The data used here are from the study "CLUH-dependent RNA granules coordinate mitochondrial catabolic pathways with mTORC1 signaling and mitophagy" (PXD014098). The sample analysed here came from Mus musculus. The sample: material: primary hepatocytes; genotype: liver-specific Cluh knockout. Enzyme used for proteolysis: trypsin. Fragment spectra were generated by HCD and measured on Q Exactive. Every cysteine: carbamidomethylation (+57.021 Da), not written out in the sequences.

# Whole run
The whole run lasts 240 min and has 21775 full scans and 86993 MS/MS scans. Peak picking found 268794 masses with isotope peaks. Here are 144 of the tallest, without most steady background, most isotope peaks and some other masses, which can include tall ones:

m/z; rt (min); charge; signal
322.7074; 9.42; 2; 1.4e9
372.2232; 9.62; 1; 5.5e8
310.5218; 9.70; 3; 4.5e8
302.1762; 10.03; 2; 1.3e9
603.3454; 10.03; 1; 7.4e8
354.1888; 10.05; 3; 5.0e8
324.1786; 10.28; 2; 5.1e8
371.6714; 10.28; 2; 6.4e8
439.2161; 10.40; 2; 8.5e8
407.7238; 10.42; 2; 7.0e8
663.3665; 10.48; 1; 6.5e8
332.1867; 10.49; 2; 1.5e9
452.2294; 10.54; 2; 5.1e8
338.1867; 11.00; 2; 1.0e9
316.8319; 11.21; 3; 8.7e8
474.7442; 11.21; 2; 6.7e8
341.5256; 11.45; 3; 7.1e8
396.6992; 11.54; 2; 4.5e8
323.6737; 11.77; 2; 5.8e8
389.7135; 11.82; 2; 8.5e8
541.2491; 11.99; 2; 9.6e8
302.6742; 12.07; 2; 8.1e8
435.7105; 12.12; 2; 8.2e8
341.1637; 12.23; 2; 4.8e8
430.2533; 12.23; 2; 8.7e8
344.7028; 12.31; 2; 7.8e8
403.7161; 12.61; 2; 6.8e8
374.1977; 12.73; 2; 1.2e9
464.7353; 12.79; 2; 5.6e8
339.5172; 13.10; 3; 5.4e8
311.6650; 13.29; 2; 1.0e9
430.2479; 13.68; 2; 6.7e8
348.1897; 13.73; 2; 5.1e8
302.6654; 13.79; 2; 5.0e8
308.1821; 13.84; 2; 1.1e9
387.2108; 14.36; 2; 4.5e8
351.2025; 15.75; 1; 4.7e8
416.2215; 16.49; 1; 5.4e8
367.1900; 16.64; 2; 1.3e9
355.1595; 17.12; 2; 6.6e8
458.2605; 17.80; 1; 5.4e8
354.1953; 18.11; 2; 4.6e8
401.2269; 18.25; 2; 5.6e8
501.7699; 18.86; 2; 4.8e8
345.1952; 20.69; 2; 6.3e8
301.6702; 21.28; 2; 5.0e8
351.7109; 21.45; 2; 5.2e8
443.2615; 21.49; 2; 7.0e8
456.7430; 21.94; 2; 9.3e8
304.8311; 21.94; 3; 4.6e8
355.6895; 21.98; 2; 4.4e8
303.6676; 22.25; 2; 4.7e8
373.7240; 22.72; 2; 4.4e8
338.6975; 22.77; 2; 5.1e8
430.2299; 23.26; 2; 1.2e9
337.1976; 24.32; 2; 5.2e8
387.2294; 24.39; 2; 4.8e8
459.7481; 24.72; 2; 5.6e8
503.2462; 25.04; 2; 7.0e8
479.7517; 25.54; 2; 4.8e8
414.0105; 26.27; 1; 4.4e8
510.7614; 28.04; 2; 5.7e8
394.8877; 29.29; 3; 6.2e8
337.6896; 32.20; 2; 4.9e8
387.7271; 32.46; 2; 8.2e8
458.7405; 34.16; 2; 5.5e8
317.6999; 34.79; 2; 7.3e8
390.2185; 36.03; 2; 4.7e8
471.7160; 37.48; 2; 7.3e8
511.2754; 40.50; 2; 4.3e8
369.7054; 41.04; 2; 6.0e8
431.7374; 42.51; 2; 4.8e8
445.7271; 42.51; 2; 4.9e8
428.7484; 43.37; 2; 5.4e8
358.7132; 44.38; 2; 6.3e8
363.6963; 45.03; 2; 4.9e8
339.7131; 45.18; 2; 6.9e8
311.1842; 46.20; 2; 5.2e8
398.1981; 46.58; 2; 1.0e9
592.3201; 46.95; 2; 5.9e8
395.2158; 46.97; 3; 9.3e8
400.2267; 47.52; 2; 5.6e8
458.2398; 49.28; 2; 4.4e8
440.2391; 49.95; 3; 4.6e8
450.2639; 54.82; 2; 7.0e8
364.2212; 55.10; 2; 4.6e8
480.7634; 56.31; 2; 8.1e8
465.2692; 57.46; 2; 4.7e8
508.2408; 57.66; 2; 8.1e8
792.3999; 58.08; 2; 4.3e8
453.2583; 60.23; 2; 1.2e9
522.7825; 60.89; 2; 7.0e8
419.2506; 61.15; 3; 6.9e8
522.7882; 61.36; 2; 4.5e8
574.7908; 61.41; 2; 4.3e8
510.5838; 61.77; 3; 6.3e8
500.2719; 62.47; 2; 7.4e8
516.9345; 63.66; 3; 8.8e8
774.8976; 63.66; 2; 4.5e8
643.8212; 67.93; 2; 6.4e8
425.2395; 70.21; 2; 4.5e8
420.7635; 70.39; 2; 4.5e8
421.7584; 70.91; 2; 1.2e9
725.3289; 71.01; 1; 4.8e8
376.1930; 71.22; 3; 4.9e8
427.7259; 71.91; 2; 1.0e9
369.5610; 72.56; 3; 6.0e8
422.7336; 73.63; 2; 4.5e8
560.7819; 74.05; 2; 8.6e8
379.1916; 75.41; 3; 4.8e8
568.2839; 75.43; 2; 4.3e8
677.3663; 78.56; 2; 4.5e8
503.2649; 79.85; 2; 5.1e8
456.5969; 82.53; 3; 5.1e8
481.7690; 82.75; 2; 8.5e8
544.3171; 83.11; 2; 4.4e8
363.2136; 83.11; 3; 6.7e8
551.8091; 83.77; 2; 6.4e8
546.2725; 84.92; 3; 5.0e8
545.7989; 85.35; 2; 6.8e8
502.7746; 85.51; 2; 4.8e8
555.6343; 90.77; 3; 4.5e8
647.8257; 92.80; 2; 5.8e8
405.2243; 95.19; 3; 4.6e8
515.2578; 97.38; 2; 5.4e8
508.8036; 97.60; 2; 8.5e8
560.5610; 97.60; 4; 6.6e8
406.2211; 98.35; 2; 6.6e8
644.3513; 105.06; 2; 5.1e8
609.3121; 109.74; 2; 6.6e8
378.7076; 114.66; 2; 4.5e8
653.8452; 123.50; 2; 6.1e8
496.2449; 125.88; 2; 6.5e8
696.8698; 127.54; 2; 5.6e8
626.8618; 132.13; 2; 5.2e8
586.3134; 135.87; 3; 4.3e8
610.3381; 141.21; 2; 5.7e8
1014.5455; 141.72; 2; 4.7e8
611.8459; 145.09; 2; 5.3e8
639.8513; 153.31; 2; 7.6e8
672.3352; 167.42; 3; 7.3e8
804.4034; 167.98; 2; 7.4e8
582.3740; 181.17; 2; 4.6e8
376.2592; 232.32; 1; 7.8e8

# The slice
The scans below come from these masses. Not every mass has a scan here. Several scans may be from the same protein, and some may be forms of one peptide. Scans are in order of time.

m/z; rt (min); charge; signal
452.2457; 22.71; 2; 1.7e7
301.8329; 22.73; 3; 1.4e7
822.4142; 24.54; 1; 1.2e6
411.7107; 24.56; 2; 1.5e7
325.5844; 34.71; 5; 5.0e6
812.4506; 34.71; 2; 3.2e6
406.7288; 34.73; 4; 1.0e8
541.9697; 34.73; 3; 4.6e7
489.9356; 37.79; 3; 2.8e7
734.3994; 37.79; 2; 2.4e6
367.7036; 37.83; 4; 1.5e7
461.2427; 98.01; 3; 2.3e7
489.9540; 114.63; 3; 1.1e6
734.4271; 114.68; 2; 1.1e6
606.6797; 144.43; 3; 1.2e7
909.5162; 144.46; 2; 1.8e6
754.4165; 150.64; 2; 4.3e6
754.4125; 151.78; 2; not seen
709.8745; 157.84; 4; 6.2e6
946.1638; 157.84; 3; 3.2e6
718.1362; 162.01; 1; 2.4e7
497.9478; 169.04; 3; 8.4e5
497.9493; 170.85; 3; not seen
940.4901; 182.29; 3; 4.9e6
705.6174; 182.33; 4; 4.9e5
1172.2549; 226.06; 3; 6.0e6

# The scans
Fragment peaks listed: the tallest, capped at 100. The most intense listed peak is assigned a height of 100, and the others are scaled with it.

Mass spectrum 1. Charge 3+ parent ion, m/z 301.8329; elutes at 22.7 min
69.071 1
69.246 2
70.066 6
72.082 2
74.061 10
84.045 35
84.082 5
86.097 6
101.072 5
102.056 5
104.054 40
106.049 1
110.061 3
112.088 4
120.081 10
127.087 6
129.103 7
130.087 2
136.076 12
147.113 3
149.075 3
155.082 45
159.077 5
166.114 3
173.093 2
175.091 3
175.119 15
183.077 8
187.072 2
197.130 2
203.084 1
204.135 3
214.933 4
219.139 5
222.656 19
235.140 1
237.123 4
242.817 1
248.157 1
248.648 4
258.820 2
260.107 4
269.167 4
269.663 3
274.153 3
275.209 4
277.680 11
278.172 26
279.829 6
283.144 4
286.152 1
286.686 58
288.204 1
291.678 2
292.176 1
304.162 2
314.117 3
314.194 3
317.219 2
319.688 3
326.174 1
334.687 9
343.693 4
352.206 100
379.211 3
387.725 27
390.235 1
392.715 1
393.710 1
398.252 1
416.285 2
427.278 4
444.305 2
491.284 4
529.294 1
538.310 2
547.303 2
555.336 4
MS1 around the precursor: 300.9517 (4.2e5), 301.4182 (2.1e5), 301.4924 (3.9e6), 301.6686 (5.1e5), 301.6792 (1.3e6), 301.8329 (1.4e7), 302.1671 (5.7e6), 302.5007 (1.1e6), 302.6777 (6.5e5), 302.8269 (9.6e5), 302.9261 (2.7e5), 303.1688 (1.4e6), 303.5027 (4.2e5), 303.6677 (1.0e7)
Ion assignments: 84.045 immonium E-H2O | 86.097 immonium L/I | 101.072 immonium Q | 102.056 a1 | 104.054 immonium M | 112.088 immonium R-NH3 | 166.114 y2^2+ | 173.093 a2 | 175.091 int. AM-CO | 175.119 y1 | 183.077 b2-H2O | 203.084 int. AM | 222.656 y3^2+ | 235.140 y5^3+ | 258.820 y6^3+ | 260.107 int. MQ | 278.172 y4-NH3^2+ | 286.686 y4^2+ | 314.117 b3-H2O | 314.194 y2-NH3 | 343.693 y5-NH3^2+ | 352.206 y5^2+ | 379.211 y6-NH3^2+ | 387.725 y6^2+ | 398.252 int. QIR | 427.278 y3-NH3 | 444.305 y3 | 529.294 int. MQIR | 555.336 y4-NH3
Shortlist: {"EAMQIRR": "99%"}

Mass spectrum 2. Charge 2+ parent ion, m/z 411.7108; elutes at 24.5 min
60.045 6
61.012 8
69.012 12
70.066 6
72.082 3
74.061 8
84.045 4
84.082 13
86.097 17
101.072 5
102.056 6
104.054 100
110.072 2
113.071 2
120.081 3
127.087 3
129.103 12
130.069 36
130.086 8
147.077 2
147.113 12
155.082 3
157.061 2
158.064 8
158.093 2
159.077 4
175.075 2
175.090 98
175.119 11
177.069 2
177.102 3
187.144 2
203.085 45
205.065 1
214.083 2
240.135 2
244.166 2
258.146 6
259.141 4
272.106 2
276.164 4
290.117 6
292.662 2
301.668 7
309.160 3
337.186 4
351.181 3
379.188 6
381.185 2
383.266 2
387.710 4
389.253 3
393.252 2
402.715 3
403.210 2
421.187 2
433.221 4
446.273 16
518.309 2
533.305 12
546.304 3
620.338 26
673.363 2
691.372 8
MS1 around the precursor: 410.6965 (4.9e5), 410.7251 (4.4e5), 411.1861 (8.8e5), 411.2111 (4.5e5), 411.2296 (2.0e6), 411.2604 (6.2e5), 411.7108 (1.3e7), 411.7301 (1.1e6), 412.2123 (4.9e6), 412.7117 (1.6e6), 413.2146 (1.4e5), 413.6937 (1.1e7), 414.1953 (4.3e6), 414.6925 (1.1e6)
Ion assignments: 60.045 immonium S | 74.061 immonium T | 86.097 immonium L/I | 104.054 immonium M | 158.093 y1-NH3 | 159.077 int. AS | 175.090 a2 | 175.119 y1 | 203.085 b2 | 240.135 int. SGL-H2O | 258.146 int. SGL | 259.141 y2-NH3 | 272.106 b3-H2O | 276.164 y2 | 290.117 b3 | 301.668 y6-H2O^2+ | 337.186 y7-H2O^2+ | 389.253 y3 | 446.273 y4 | 533.305 y5 | 620.338 y6 | 673.363 y7-H2O | 691.372 y7
Shortlist: {"MASSGLTR": "99%"}

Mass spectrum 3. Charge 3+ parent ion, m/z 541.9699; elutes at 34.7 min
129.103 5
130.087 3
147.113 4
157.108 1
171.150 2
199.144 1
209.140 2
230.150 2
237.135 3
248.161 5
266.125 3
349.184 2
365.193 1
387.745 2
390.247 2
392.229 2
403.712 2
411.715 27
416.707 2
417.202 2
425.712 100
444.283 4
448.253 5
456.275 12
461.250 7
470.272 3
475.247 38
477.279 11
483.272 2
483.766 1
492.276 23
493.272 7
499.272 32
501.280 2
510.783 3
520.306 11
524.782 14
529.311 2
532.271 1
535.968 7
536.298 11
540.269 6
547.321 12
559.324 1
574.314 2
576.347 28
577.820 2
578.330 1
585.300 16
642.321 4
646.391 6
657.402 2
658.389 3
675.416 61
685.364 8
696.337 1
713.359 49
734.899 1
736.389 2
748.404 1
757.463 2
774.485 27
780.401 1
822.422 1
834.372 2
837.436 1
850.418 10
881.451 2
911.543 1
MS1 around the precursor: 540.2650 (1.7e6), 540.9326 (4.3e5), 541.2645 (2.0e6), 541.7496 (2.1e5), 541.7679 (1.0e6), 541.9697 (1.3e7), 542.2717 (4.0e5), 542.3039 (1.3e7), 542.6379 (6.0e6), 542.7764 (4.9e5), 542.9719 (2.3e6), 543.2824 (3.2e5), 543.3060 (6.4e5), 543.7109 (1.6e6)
Ion assignments: 129.103 y1-H2O | 130.087 y1-NH3 | 147.113 y1 | 171.150 int. VV-CO | 199.144 int. VV | 209.140 int. HV-CO | 237.135 int. HV | 266.125 int. GAH | 365.193 int. GAHV | 387.745 y7^2+ | 390.247 y3 | 416.707 b8-H2O^2+ | 417.202 b8-NH3^2+ | 425.712 b8^2+ | 456.275 y8^2+ | 470.272 b4 | 475.247 b9^2+ | 477.279 y4 | 520.306 y10^2+ | 524.782 b10^2+ | 535.968 precursor-H2O^3+ | 536.298 precursor-NH3^3+ | 559.324 y5-NH3 | 574.314 b11^2+ | 576.347 y5 | 577.820 y11^2+ | 585.300 b5 | 642.321 b6 | 657.402 y6-H2O | 658.389 y6-NH3 | 675.416 y6 | 685.364 a7 | 696.337 b7-NH3 | 713.359 b7 | 757.463 y7-NH3 | 774.485 y7 | 822.422 a8 | 850.418 b8 | 911.543 y8
Shortlist: {"RLAEDGAHVVVSSRK": "99%"}

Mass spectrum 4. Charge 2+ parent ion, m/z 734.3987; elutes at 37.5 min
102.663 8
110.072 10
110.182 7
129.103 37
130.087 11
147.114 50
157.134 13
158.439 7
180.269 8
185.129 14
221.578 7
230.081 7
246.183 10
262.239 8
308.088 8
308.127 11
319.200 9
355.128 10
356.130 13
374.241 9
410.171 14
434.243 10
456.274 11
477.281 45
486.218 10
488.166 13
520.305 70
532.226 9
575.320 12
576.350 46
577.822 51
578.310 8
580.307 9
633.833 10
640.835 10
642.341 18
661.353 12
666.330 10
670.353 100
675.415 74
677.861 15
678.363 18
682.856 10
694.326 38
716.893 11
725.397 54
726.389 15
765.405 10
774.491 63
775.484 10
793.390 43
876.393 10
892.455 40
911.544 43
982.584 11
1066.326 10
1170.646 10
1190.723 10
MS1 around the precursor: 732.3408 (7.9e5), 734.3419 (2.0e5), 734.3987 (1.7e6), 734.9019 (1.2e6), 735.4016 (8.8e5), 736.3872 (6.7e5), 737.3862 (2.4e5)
Compared with scan 3, this peptide measures about 156.11 Da lighter. Recurring here: scan 3's y4, y5, y6, y7, y8, y8^2+, y10^2+ and y11^2+. Shifted by that mass: scan 3's b6 to 486.218 (b5 here), b8 to 694.326 (b7 here).
Ion assignments: 110.072 immonium H | 129.103 y1-H2O | 130.087 y1-NH3 | 147.114 y1 | 157.134 a2 | 185.129 b2 | 456.274 y8^2+ | 477.281 y4 | 486.218 b5 | 520.305 y10^2+ | 576.350 y5 | 577.822 y11^2+ | 633.833 y12-NH3^2+ | 642.341 y12^2+ | 661.353 b13^2+ | 675.415 y6 | 677.861 y13^2+ | 678.363 y13^2+ isotope | 694.326 b7 | 725.397 precursor-H2O^2+ | 774.491 y7 | 793.390 b8 | 892.455 b9 | 911.544 y8 | 982.584 y9
Shortlist: {"LAEDGAHVVVSSRK": "99%"}

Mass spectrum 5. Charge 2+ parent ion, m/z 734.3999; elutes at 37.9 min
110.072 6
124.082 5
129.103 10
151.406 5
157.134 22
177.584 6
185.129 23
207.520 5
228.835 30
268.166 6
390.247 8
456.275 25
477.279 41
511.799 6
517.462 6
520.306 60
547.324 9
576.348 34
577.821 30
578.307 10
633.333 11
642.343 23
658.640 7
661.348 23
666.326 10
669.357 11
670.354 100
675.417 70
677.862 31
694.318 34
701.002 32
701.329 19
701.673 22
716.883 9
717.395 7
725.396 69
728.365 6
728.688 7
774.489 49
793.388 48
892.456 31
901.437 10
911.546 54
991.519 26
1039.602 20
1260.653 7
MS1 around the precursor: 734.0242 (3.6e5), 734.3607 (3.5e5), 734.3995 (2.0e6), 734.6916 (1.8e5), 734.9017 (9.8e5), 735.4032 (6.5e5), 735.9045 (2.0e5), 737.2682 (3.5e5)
The same precursor as scan 4 and at about the same time. Shared peaks include scan 4's y6, y7, y8, y8^2+, y10^2+, y11^2+, y12^2+ and y13^2+.
Ion assignments: 110.072 immonium H | 129.103 y1-H2O | 157.134 a2 | 185.129 b2 | 390.247 y3 | 456.275 y8^2+ | 477.279 y4 | 511.799 y10-NH3^2+ | 520.306 y10^2+ | 576.348 y5 | 577.821 y11^2+ | 633.333 y12-H2O^2+ | 642.343 y12^2+ | 661.348 b13^2+ | 666.326 a7 | 675.417 y6 | 677.862 y13^2+ | 694.318 b7 | 725.396 precursor-H2O^2+ | 774.489 y7 | 793.388 b8 | 892.456 b9 | 911.546 y8 | 991.519 b10 | 1039.602 y10
Shortlist: {"LAEDGAHVVVSSRK": "99%"}

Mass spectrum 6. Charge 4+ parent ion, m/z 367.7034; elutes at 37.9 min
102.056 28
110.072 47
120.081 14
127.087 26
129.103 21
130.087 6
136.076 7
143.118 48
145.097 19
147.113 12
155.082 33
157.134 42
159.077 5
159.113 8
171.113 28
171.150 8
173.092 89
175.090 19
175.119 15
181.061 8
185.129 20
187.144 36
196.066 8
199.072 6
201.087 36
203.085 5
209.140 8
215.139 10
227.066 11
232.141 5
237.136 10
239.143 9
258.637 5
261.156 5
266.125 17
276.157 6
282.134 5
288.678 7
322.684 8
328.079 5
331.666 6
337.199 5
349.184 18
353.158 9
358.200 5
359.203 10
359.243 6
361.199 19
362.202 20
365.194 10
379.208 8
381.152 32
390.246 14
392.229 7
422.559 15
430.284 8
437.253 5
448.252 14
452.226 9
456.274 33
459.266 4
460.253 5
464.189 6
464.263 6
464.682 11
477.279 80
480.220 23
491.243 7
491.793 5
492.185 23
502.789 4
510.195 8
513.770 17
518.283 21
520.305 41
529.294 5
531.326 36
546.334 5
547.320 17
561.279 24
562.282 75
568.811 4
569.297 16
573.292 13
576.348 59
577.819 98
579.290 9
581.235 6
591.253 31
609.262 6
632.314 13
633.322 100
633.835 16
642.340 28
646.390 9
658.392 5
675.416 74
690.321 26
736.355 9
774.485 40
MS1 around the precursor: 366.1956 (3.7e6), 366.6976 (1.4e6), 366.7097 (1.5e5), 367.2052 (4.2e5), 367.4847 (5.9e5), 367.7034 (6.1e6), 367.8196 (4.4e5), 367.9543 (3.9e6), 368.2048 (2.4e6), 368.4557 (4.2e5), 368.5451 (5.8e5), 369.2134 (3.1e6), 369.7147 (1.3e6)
Same neutral mass as scan 5, in a different charge state and at about the same time. Shared peaks include that scan's y4, y5, y6, y7, y8^2+, y10^2+, y11^2+ and y12^2+.
Ion assignments: 102.056 immonium E | 110.072 immonium H | 129.103 y1-H2O | 130.087 y1-NH3 | 147.113 y1 | 157.134 a2 | 185.129 b2 | 239.143 y4^2+ | 266.125 int. GAH | 288.678 y5^2+ | 365.194 int. GAHV | 381.152 int. DGAH | 390.246 y3 | 456.274 y8^2+ | 459.266 y4-H2O | 460.253 y4-NH3 | 477.279 y4 | 491.793 y9^2+ | 520.305 y10^2+ | 568.811 y11-H2O^2+ | 576.348 y5 | 577.819 y11^2+ | 642.340 y12^2+ | 658.392 y6-NH3 | 675.416 y6 | 774.485 y7
Shortlist: {"LAEDGAHVVVSSRK": "99%"}

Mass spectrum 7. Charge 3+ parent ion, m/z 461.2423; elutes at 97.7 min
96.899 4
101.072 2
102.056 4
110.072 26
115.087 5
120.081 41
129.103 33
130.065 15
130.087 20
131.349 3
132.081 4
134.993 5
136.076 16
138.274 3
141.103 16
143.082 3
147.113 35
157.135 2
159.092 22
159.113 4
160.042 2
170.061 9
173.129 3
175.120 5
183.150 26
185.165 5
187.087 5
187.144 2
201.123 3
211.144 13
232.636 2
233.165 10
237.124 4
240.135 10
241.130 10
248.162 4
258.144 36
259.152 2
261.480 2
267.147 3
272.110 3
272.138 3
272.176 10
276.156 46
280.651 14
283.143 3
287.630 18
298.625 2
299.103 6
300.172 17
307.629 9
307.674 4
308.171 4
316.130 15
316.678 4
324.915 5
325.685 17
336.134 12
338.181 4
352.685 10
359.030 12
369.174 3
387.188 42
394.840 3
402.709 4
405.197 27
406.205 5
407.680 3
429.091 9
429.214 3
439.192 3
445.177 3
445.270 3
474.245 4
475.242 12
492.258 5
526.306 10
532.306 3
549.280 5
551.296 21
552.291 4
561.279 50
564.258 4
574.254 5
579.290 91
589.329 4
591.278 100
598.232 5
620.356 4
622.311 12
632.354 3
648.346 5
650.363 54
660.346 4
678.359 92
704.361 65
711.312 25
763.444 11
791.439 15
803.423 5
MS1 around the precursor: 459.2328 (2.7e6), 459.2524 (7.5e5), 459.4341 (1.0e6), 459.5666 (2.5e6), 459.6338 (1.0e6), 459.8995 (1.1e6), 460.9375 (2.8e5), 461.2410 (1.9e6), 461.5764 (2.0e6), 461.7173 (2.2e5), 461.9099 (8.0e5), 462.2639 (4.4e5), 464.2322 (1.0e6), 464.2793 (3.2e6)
Ion assignments: 102.056 immonium E | 120.081 immonium F | 129.103 y1-H2O | 130.087 y1-NH3 | 147.113 y1 | 159.092 immonium W | 241.130 b2-NH3 | 258.144 y2-H2O | 272.176 int. LW-CO | 276.156 y2 | 287.630 y4-NH3^2+ | 300.172 int. LW | 316.130 int. WE | 352.685 y5^2+ | 387.188 y3-H2O | 405.197 y3 | 429.214 int. LWE | 474.245 b4-H2O | 492.258 b4 | 551.296 a5 | 561.279 b5-H2O | 574.254 y4-NH3 | 579.290 b5 | 591.278 y4 | 650.363 a6 | 660.346 b6-H2O | 678.359 b6 | 704.361 y5 | 763.444 a7 | 791.439 b7 | 803.423 y6
Shortlist: {"TRFSSVLWEEK": "99%"}

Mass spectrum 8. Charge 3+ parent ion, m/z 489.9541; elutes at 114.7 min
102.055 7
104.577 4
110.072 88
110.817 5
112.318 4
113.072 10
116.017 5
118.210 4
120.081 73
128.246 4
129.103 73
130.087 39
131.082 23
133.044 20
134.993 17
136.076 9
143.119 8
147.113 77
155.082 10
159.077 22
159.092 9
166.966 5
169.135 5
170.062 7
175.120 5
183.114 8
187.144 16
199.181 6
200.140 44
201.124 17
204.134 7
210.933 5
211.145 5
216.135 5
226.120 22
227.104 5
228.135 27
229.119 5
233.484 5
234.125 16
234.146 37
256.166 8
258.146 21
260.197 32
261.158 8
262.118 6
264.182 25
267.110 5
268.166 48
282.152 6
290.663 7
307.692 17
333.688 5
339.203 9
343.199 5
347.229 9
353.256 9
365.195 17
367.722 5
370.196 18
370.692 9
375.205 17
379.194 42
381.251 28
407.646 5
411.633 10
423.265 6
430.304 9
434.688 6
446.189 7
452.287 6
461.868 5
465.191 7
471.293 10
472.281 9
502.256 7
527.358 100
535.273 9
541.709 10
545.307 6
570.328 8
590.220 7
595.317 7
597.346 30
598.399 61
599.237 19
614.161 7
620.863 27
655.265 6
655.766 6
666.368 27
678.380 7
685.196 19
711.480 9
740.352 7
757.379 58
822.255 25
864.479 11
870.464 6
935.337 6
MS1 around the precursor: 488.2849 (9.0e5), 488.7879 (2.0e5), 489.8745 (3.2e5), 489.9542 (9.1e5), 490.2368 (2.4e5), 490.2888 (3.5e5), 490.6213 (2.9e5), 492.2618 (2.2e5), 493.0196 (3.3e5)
Ion assignments: 129.103 y1-H2O | 130.087 y1-NH3 | 133.044 immonium C(cam) | 147.113 y1 | 187.144 y3^2+ | 200.140 a2 | 226.120 int. APG | 228.135 b2 | 260.197 y2 | 264.182 y5^2+ | 268.166 int. PGL | 290.663 b5-NH3^2+ | 339.203 int. LAPG | 379.194 b6^2+ | 381.251 int. PGLI | 430.304 y4 | 527.358 y5 | 597.346 b5 | 598.399 y6 | 620.863 y11^2+ | 711.480 y7 | 740.352 b6-NH3 | 757.379 b6 | 870.464 b7
Shortlist: {"NIRVNCLAPGLIK": "99%"}

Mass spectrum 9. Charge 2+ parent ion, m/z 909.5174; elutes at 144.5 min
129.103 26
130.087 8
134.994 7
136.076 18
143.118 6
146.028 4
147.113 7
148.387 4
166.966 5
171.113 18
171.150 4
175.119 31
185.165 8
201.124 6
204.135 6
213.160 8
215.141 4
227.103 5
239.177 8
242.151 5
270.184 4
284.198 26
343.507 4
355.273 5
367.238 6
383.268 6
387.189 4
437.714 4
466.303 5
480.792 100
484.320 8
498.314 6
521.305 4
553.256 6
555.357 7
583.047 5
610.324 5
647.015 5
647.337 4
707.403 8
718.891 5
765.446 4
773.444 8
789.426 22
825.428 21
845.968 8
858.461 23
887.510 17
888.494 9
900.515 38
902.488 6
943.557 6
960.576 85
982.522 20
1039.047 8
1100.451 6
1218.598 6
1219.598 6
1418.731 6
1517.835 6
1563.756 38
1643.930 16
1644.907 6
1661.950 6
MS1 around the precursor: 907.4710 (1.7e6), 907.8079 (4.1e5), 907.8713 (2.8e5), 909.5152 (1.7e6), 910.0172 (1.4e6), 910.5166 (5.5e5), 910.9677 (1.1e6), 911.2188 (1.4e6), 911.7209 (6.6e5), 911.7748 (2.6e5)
Ion assignments: 143.118 a2 | 171.113 b2 | 175.119 y1 | 185.165 int. LV-CO | 201.124 int. VT | 213.160 int. LV | 284.198 b3 | 355.273 a4 | 383.268 b4 | 387.189 int. TDGI | 466.303 b5-H2O | 480.792 y9^2+ | 484.320 b5 | 498.314 y4-NH3 | 555.357 b6 | 773.444 y7-NH3 | 858.461 b9 | 900.515 precursor-H2O^2+ | 943.557 y9-NH3 | 960.576 y9 | 1418.731 y14-NH3 | 1517.835 y15-NH3 | 1643.930 b17
Shortlist: {"VALVTASTDGIGFAIARR": "90%"}

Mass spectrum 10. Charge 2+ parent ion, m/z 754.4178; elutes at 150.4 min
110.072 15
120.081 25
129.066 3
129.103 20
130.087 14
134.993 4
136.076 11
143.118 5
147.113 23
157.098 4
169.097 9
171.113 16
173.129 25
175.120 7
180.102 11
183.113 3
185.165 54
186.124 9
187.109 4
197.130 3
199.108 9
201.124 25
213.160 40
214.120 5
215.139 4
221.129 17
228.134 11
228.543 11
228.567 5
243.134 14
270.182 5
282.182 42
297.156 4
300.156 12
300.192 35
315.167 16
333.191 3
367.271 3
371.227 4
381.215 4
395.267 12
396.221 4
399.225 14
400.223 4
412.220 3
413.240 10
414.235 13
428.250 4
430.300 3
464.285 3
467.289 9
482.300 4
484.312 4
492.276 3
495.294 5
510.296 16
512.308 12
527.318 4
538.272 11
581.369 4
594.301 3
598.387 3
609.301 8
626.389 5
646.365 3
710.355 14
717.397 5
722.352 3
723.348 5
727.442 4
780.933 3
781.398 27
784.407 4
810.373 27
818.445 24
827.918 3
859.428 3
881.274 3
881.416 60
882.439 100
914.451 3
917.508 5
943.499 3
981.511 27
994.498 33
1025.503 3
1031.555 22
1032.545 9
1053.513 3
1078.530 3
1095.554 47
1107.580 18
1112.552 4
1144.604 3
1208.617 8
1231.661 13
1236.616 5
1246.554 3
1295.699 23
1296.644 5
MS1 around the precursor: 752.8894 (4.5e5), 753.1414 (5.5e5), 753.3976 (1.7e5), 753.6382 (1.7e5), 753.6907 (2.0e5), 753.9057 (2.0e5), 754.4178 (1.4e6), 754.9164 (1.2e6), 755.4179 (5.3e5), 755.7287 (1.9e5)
Ion assignments: 129.103 y1-H2O | 130.087 y1-NH3 | 147.113 y1 | 173.129 int. LS-CO | 183.113 int. LS-H2O | 185.165 a2 | 186.124 int. NV-CO | 201.124 int. LS | 213.160 b2 | 214.120 int. NV | 228.134 int. IN | 282.182 b3-H2O | 297.156 int. SIN-H2O | 300.192 b3 | 315.167 int. SIN | 395.267 b4-H2O | 414.235 int. SINV | 428.250 int. LSIN | 510.296 b5-NH3 | 527.318 b5 | 538.272 y4 | 609.301 y5 | 626.389 b6 | 710.355 y6 | 717.397 y7-CH4SO | 727.442 b7 | 781.398 y7 | 818.445 y8-CH4SO | 882.439 y8 | 917.508 y9-CH4SO | 981.511 y9 | 1031.555 y10-CH4SO | 1078.530 y10-NH3 | 1095.554 y10 | 1208.617 y11
Shortlist: {"VLSINVTATAM(ox)MIK": "60%", "VLSINVTATAMM(ox)IK": "40%"}
Positional isomers that this scan does not fully resolve.

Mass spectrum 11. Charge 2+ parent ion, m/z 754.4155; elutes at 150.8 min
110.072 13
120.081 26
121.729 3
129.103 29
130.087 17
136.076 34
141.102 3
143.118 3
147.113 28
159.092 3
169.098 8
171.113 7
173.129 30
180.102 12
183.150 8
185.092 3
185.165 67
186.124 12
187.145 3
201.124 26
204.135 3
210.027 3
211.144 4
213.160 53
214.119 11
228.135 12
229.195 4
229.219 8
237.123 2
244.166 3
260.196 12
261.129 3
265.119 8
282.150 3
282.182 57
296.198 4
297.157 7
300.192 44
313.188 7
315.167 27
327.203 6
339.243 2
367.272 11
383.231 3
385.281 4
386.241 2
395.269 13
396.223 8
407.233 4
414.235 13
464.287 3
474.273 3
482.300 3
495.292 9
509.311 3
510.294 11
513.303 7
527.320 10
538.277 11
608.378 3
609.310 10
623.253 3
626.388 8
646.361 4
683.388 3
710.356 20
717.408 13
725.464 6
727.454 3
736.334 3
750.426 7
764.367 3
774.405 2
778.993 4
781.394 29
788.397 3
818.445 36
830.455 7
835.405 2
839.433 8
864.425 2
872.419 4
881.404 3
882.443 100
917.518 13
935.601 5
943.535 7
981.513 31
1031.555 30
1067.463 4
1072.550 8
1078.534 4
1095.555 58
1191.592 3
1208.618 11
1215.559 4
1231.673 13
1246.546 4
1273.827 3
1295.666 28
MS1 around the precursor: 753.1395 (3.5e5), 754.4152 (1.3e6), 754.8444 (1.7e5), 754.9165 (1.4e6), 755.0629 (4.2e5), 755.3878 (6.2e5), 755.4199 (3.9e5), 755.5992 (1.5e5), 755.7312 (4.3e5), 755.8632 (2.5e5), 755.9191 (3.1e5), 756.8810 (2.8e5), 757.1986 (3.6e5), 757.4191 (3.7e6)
Ion assignments: 129.103 y1-H2O | 130.087 y1-NH3 | 147.113 y1 | 173.129 int. LS-CO | 185.165 a2 | 186.124 int. NV-CO | 201.124 int. LS | 213.160 b2 | 214.119 int. NV | 228.135 int. IN | 260.196 y2 | 261.129 int. M(ox)I | 282.182 b3-H2O | 297.157 int. SIN-H2O | 300.192 b3 | 315.167 int. SIN | 327.203 int. INV | 395.269 b4-H2O | 407.233 y3 | 414.235 int. SINV | 474.273 y4-CH4SO | 509.311 b5-H2O | 510.294 b5-NH3 | 527.320 b5 | 538.277 y4 | 608.378 b6-H2O | 609.310 y5 | 626.388 b6 | 646.361 y6-CH4SO | 710.356 y6 | 764.367 y7-NH3 | 781.394 y7 | 818.445 y8-CH4SO | 864.425 y8-H2O | 882.443 y8 | 917.518 y9-CH4SO | 981.513 y9 | 1031.555 y10-CH4SO | 1078.534 y10-NH3 | 1095.555 y10 | 1231.673 y12-CH4SO | 1295.666 y12
Shortlist: {"VLSINVTATAMM(ox)IK": "95%", "VLSINVTATAM(ox)MIK": "5%"}
Positional isomers that this scan does not fully resolve.

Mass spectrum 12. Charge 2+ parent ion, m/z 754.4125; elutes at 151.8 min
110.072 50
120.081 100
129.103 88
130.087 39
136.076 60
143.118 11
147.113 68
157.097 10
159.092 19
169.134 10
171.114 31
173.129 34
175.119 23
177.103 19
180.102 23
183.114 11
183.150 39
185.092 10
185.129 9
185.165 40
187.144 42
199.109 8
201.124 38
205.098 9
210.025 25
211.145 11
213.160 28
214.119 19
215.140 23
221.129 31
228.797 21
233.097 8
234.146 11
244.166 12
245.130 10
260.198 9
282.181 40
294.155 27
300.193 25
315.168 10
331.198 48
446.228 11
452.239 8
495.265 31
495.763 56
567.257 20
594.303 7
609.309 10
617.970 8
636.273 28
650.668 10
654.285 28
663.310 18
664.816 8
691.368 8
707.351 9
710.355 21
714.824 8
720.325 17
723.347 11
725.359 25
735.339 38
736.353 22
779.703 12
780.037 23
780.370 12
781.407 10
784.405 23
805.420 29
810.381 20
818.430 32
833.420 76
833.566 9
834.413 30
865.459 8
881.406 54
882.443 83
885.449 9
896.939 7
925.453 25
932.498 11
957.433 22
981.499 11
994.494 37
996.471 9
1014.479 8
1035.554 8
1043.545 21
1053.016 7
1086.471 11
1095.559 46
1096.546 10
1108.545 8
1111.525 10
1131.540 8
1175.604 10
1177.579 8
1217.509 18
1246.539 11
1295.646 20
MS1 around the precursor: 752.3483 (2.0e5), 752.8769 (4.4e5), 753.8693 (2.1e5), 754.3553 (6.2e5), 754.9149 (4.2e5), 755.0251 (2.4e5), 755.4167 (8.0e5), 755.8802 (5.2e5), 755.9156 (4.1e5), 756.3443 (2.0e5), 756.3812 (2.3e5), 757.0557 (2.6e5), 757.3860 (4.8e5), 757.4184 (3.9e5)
Same precursor as scan 11. A modification may sit on another residue here, which would move the fragments between the two sites. The peaks in common include that scan's y1, y2, y5, y6, y7, y8, y9 and y10.
Ion assignments: 129.103 y1-H2O | 130.087 y1-NH3 | 147.113 y1 | 185.165 a2 | 213.160 b2 | 260.198 y2 | 282.181 b3-H2O | 300.193 b3 | 609.309 y5 | 710.355 y6 | 781.407 y7 | 882.443 y8 | 981.499 y9 | 1095.559 y10
Shortlist: {"VLSINVTATAM(ox)MIK": "60%", "VLSINVTATAMM(ox)IK": "35%"}
Positional isomers that this scan does not fully resolve.

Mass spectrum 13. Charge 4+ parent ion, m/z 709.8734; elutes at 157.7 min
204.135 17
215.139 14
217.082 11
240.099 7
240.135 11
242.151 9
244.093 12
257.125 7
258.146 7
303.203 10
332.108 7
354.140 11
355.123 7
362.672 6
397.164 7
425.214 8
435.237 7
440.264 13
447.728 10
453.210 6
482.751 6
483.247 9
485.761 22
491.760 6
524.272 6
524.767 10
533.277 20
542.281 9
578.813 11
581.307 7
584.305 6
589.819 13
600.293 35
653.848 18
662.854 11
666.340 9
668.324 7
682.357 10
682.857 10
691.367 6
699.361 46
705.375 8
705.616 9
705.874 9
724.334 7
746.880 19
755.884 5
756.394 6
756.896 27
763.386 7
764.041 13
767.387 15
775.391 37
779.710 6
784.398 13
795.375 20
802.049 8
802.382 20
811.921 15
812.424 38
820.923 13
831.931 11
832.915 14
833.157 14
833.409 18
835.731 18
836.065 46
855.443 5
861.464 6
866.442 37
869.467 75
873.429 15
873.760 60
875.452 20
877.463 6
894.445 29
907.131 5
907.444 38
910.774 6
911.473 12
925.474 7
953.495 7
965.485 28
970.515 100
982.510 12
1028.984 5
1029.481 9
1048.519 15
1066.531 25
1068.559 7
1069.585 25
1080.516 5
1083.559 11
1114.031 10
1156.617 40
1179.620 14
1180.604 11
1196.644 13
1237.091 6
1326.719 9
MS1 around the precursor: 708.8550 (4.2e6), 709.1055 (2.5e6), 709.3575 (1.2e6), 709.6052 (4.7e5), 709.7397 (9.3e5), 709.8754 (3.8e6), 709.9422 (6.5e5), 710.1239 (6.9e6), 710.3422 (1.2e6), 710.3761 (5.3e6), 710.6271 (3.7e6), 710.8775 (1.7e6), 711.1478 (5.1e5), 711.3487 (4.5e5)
Ion assignments: 204.135 y2 | 215.139 int. TL | 240.099 b2-NH3 | 240.135 int. GLS-H2O | 242.151 int. LQ | 244.093 int. GEG | 257.125 b2 | 258.146 int. GLS | 303.203 y3 | 354.140 b3-NH3 | 362.672 b6-NH3^2+ | 397.164 int. VCH | 435.237 y8^2+ | 440.264 y4 | 447.728 b8-NH3^2+ | 453.210 b4-NH3 | 482.751 b9-H2O^2+ | 483.247 b9-NH3^2+ | 485.761 y9^2+ | 491.760 b9^2+ | 533.277 b10-H2O^2+ | 542.281 b10^2+ | 578.813 y11^2+ | 589.819 b11-H2O^2+ | 600.293 y5 | 653.848 b12-H2O^2+ | 662.854 b12^2+ | 682.357 b13-H2O^2+ | 682.857 b13-NH3^2+ | 691.367 b13^2+ | 699.361 y6 | 705.375 precursor-H2O^4+ | 705.616 precursor-NH3^4+ | 724.334 b6-NH3 | 746.880 b14-H2O^2+ | 755.884 b14^2+ | 756.896 y15^2+ | 775.391 b15-H2O^2+ | 784.398 b15^2+ | 795.375 b7-NH3 | 811.921 y16-H2O^2+ | 820.923 y16^2+ | 831.931 b16-H2O^2+ | 869.467 y8 | 875.452 b17-H2O^2+ | 877.463 y17^2+ | 894.445 b8-NH3 | 911.473 b8 | 925.474 b18-NH3^2+ | 953.495 y9-NH3 | 965.485 b9-NH3 | 970.515 y9 | 982.510 b9 | 1066.531 b10-NH3 | 1069.585 y10 | 1083.559 b10 | 1156.617 y11 | 1179.620 b11-NH3 | 1196.644 b11 | 1326.719 y13
Shortlist: {"QQNVDRAVATLQGEGLSVTGIVCHVGK": "99%"}

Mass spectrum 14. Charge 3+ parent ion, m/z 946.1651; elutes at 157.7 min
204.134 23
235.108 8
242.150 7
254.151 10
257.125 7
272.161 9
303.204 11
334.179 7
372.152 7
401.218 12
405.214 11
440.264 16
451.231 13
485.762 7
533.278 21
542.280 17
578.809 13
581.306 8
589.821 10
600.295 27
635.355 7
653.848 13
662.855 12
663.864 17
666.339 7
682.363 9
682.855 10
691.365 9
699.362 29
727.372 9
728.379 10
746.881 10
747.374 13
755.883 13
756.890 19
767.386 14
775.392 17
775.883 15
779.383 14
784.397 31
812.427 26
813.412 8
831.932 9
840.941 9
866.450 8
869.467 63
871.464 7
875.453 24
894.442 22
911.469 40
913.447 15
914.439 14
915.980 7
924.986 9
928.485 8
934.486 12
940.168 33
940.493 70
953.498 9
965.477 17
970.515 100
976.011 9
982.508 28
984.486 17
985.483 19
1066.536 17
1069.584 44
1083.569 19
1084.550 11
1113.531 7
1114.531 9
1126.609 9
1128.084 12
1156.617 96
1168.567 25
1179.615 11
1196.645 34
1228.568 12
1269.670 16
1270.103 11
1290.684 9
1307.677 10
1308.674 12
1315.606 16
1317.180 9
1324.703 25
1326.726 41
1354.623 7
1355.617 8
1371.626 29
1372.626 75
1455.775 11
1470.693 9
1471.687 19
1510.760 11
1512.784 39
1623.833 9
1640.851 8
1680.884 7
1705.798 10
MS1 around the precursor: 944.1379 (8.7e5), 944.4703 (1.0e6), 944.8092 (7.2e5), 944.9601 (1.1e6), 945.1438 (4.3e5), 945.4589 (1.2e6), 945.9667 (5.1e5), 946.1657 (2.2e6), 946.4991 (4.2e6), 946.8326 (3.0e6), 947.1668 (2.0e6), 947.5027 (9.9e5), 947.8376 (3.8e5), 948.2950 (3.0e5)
Same neutral mass as scan 13, at another charge and at about the same time. Shared peaks include that scan's y8, y9, y9^2+, y10, y11, y11^2+, y13 and y15^2+.
Ion assignments: 204.134 y2 | 242.150 int. LQ | 254.151 int. VAT-H2O | 257.125 b2 | 272.161 int. VAT | 303.204 y3 | 372.152 int. QGEG | 440.264 y4 | 485.762 y9^2+ | 533.278 b10-H2O^2+ | 542.280 b10^2+ | 578.809 y11^2+ | 589.821 b11-H2O^2+ | 600.295 y5 | 635.355 y12^2+ | 653.848 b12-H2O^2+ | 662.855 b12^2+ | 663.864 y13^2+ | 682.363 b13-H2O^2+ | 682.855 b13-NH3^2+ | 691.365 b13^2+ | 699.362 y6 | 728.379 y14^2+ | 746.881 b14-H2O^2+ | 747.374 b14-NH3^2+ | 755.883 b14^2+ | 756.890 y15^2+ | 775.392 b15-H2O^2+ | 775.883 b15-NH3^2+ | 784.397 b15^2+ | 831.932 b16-H2O^2+ | 840.941 b16^2+ | 869.467 y8 | 875.453 b17-H2O^2+ | 894.442 b8-NH3 | 911.469 b8 | 924.986 b18-H2O^2+ | 940.168 precursor-H2O^3+ | 940.493 precursor-NH3^3+ | 953.498 y9-NH3 | 965.477 b9-NH3 | 970.515 y9 | 976.011 b19-NH3^2+ | 982.508 b9 | 1066.536 b10-NH3 | 1069.584 y10 | 1083.569 b10 | 1126.609 y22^2+ | 1156.617 y11 | 1179.615 b11-NH3 | 1196.645 b11 | 1290.684 y25^2+ | 1307.677 b12-NH3 | 1308.674 b25-NH3^2+ | 1317.180 b25^2+ | 1324.703 b12 | 1326.726 y13 | 1455.775 y14 | 1510.760 b14 | 1512.784 y15 | 1623.833 y16-NH3 | 1640.851 y16 | 1680.884 b16
Shortlist: {"QQNVDRAVATLQGEGLSVTGIVCHVGK": "99%"}

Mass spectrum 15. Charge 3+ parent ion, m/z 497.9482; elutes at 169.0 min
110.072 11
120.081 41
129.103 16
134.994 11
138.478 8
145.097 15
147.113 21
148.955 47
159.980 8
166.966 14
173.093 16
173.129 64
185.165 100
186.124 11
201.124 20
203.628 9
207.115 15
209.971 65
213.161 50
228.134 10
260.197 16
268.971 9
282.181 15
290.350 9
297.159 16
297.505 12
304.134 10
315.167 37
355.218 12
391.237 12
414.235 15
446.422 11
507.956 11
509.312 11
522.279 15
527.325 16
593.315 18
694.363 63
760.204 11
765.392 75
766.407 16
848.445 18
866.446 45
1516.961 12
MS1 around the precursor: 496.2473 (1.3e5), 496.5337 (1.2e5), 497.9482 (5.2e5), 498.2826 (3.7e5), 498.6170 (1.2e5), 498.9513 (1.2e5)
Relative to scan 11, the neutral mass is about 15.99 Da lighter. Shared peaks include scan 11's b2, b5, y1 and y2. Shifted by that mass: scan 11's y3 to 391.237, y4 to 522.279, y5 to 593.315, y6 to 694.363, y7 to 765.392.
Ion assignments: 129.103 y1-H2O | 145.097 int. TA-CO | 147.113 y1 | 173.093 int. TA | 173.129 int. LS-CO | 185.165 a2 | 201.124 int. LS | 213.161 b2 | 228.134 int. IN | 260.197 y2 | 282.181 b3-H2O | 297.159 y5^2+ | 304.134 int. TAM | 315.167 int. SIN | 391.237 y3 | 414.235 int. SINV | 509.312 b5-H2O | 522.279 y4 | 527.325 b5 | 593.315 y5 | 694.363 y6 | 765.392 y7 | 848.445 y8-H2O | 866.446 y8
Shortlist: {"VLSINVTATAMMIK": "99%"}

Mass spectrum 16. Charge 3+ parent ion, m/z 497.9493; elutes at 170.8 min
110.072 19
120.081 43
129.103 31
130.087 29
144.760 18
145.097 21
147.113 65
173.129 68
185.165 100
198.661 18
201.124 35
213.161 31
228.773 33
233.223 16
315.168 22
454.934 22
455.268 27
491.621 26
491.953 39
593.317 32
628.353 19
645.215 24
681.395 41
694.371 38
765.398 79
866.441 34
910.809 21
The same precursor as scan 15, but 2 min later. Recurring here: scan 15's b2, y1, y5, y6, y7 and y8.
Ion assignments: 129.103 y1-H2O | 130.087 y1-NH3 | 147.113 y1 | 173.129 int. LS-CO | 185.165 a2 | 201.124 int. LS | 213.161 b2 | 315.168 int. SIN | 491.953 precursor-H2O^3+ | 593.317 y5 | 694.371 y6 | 765.398 y7 | 866.441 y8
Shortlist: {"VLSINVTATAMMIK": "90%"}

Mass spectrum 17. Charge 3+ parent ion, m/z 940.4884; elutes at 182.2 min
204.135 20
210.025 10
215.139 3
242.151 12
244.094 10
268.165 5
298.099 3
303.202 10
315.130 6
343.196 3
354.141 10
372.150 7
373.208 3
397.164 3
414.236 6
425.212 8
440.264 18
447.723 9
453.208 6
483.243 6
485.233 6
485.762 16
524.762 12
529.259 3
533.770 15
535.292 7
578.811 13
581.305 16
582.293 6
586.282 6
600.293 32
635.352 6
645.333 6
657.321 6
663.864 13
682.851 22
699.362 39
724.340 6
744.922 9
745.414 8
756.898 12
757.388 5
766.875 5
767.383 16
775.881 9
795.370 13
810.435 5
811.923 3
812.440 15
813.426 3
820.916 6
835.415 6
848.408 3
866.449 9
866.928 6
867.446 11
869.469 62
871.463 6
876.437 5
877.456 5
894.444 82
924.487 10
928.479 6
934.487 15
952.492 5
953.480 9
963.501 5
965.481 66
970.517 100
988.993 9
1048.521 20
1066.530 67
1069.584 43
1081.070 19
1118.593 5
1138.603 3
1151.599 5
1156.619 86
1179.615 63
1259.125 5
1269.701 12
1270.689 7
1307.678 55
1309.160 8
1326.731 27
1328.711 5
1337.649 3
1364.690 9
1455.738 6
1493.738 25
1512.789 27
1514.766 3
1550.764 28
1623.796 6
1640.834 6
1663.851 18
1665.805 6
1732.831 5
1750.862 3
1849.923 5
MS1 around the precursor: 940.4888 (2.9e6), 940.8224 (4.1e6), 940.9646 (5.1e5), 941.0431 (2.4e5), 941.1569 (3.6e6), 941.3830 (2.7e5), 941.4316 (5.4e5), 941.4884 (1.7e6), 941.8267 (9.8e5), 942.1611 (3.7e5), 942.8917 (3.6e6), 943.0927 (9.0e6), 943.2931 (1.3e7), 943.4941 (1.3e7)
Compared with scan 13, this peptide measures about 17.02 Da lighter. Recurring here: scan 13's y9^2+, y10, y11, y11^2+, y13, y15^2+, y16^2+ and y17^2+. Shifted by that mass, divided by the ion's charge: scan 13's b8 to 894.444, b9 to 965.481, b9^2+ to 483.243, b10 to 1066.530, b10^2+ to 533.770.
Ion assignments: 204.135 y2 | 215.139 int. TL | 242.151 int. LQ | 244.094 int. GEG | 298.099 int. CH | 303.202 y3 | 315.130 int. QGE | 343.196 int. TLQ | 354.141 b3 | 372.150 int. QGEG | 397.164 int. VCH | 414.236 int. ATLQ | 425.212 a4 | 440.264 y4 | 447.723 b8^2+ | 453.208 b4 | 483.243 b9^2+ | 485.762 y9^2+ | 524.762 b10-H2O^2+ | 533.770 b10^2+ | 535.292 y10^2+ | 578.811 y11^2+ | 581.305 b11-H2O^2+ | 600.293 y5 | 635.352 y12^2+ | 645.333 b12-H2O^2+ | 663.864 y13^2+ | 682.851 b13^2+ | 699.362 y6 | 724.340 b6 | 756.898 y15^2+ | 766.875 b15-H2O^2+ | 767.383 a7 | 775.881 b15^2+ | 795.370 b7 | 811.923 y16-H2O^2+ | 812.440 y7 | 820.916 y16^2+ | 866.449 a8 | 866.928 b17-H2O^2+ | 869.469 y8 | 876.437 b8-H2O | 877.456 y17^2+ | 894.444 b8 | 934.487 precursor-H2O^3+ | 952.492 y9-H2O | 953.480 y9-NH3 | 963.501 y19^2+ | 965.481 b9 | 970.517 y9 | 1048.521 b10-H2O | 1066.530 b10 | 1069.584 y10 | 1138.603 y11-H2O | 1156.619 y11 | 1179.615 b11 | 1259.125 b24^2+ | 1269.701 y12 | 1307.678 b12 | 1326.731 y13 | 1364.690 b13 | 1493.738 b14 | 1512.789 y15 | 1550.764 b15 | 1623.796 y16-NH3 | 1640.834 y16 | 1663.851 b16 | 1750.862 b17 | 1849.923 b18
Shortlist: {"(pyro)-QQNVDRAVATLQGEGLSVTGIVCHVGK": "99%"}

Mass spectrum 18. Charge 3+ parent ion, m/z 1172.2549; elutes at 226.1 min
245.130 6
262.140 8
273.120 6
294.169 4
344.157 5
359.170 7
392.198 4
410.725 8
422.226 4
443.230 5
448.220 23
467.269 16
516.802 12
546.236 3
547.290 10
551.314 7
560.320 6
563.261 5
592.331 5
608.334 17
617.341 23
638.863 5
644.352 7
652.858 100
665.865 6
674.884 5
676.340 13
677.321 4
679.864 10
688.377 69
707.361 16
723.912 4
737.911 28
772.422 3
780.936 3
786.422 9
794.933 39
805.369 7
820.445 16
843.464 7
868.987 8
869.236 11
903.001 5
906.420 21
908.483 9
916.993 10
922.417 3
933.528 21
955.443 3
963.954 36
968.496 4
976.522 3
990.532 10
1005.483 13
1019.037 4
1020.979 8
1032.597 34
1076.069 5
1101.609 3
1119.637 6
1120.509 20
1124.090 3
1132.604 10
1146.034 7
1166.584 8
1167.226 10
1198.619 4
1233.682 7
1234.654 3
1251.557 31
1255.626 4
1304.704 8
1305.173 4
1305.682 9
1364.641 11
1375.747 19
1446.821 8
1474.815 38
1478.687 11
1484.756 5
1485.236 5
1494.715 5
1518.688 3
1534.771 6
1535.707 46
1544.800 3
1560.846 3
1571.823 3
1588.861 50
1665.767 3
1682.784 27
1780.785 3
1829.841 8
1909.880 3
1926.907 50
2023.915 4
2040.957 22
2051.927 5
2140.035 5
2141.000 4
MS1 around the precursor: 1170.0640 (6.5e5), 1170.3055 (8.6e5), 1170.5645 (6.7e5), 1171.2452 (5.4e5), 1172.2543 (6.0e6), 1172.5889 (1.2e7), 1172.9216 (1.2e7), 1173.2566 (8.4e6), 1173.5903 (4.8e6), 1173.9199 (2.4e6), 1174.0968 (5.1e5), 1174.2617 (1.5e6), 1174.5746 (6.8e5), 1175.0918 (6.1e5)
Ion assignments: 245.130 int. PF | 262.140 y2 | 273.120 int. SNA | 294.169 b2 | 344.157 int. SNAA | 359.170 int. NPF | 392.198 int. PFF | 410.725 b7^2+ | 422.226 b3 | 448.220 y3 | 467.269 b8^2+ | 516.802 b9^2+ | 547.290 y4 | 551.314 b10-H2O^2+ | 560.320 b10^2+ | 563.261 int. PFFGN | 592.331 b5 | 608.334 b11-H2O^2+ | 617.341 b11^2+ | 644.352 b12-NH3^2+ | 652.858 b12^2+ | 676.340 y5 | 679.864 b13-NH3^2+ | 688.377 b13^2+ | 707.361 b6 | 737.911 b14^2+ | 786.422 b15-NH3^2+ | 794.933 b15^2+ | 805.369 y6 | 820.445 b7 | 843.464 b16^2+ | 906.420 y7 | 908.483 b17-NH3^2+ | 916.993 b17^2+ | 933.528 b8 | 955.443 y16-NH3^2+ | 963.954 y16^2+ | 990.532 b18^2+ | 1005.483 y8 | 1019.037 b19^2+ | 1020.979 y17^2+ | 1032.597 b9 | 1076.069 b20^2+ | 1101.609 b10-H2O | 1119.637 b10 | 1120.509 y9 | 1124.090 b21-NH3^2+ | 1132.604 b21^2+ | 1166.584 precursor-NH3^3+ | 1233.682 b11 | 1251.557 y10 | 1255.626 b23^2+ | 1304.704 b12 | 1305.173 b24^2+ | 1305.682 b24^2+ isotope | 1364.641 y11 | 1375.747 b13 | 1446.821 a14 | 1474.815 b14 | 1478.687 y12 | 1484.756 b27^2+ | 1518.688 y13-NH3 | 1535.707 y13 | 1571.823 b15-NH3 | 1588.861 b15 | 1665.767 y14-NH3 | 1682.784 y14 | 1829.841 y15 | 1909.880 y16-NH3 | 1926.907 y16 | 2023.915 y17-NH3 | 2040.957 y17 | 2140.035 y18
Shortlist: {"RHQGIDILVSNAAVNPFFGNLMDVTEEVWDK": "99%"}

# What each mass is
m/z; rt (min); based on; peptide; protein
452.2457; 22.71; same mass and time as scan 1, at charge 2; EAMQIRR; Dhrs4
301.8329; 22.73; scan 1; EAMQIRR; Dhrs4
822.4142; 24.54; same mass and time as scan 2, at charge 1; MASSGLTR; Dhrs4
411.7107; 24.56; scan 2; MASSGLTR; Dhrs4
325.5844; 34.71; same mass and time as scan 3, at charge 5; RLAEDGAHVVVSSRK; Dhrs4
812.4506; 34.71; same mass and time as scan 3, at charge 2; RLAEDGAHVVVSSRK; Dhrs4
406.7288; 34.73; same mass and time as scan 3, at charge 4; RLAEDGAHVVVSSRK; Dhrs4
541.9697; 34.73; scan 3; RLAEDGAHVVVSSRK; Dhrs4
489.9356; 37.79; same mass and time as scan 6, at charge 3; LAEDGAHVVVSSRK; Dhrs4
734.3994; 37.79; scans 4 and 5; LAEDGAHVVVSSRK; Dhrs4
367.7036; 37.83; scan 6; LAEDGAHVVVSSRK; Dhrs4
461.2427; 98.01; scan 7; TRFSSVLWEEK; Dhrs4
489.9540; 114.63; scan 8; NIRVNCLAPGLIK; Dhrs4
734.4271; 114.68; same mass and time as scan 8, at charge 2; NIRVNCLAPGLIK; Dhrs4
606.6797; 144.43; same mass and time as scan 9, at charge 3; VALVTASTDGIGFAIARR; Dhrs4
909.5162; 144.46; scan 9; VALVTASTDGIGFAIARR; Dhrs4
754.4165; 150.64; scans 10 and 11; VLSINVTATAMM(ox)IK (site uncertain); Dhrs4
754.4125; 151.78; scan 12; VLSINVTATAM(ox)MIK (site uncertain); Dhrs4
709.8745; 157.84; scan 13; QQNVDRAVATLQGEGLSVTGIVCHVGK; Dhrs4
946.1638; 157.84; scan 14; QQNVDRAVATLQGEGLSVTGIVCHVGK; Dhrs4
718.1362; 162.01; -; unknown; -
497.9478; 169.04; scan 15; VLSINVTATAMMIK; Dhrs4
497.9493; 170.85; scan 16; VLSINVTATAMMIK; Dhrs4
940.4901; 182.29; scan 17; (pyro)-QQNVDRAVATLQGEGLSVTGIVCHVGK; Dhrs4
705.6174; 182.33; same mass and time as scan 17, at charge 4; (pyro)-QQNVDRAVATLQGEGLSVTGIVCHVGK; Dhrs4
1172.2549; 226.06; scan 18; RHQGIDILVSNAAVNPFFGNLMDVTEEVWDK; Dhrs4

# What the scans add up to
- Scans 1, 2, 3, 4, 5, 6, 7, 8, 9, 10, 11, 12, 13, 14, 15, 16, 17 and 18: 10 peptides of Dehydrogenase/reductase SDR family member 4 (Dhrs4, Q99LB2). These scans cover residues 20-27, 35-93, 107-151, 205-228 and 236-242 of its 279 residues.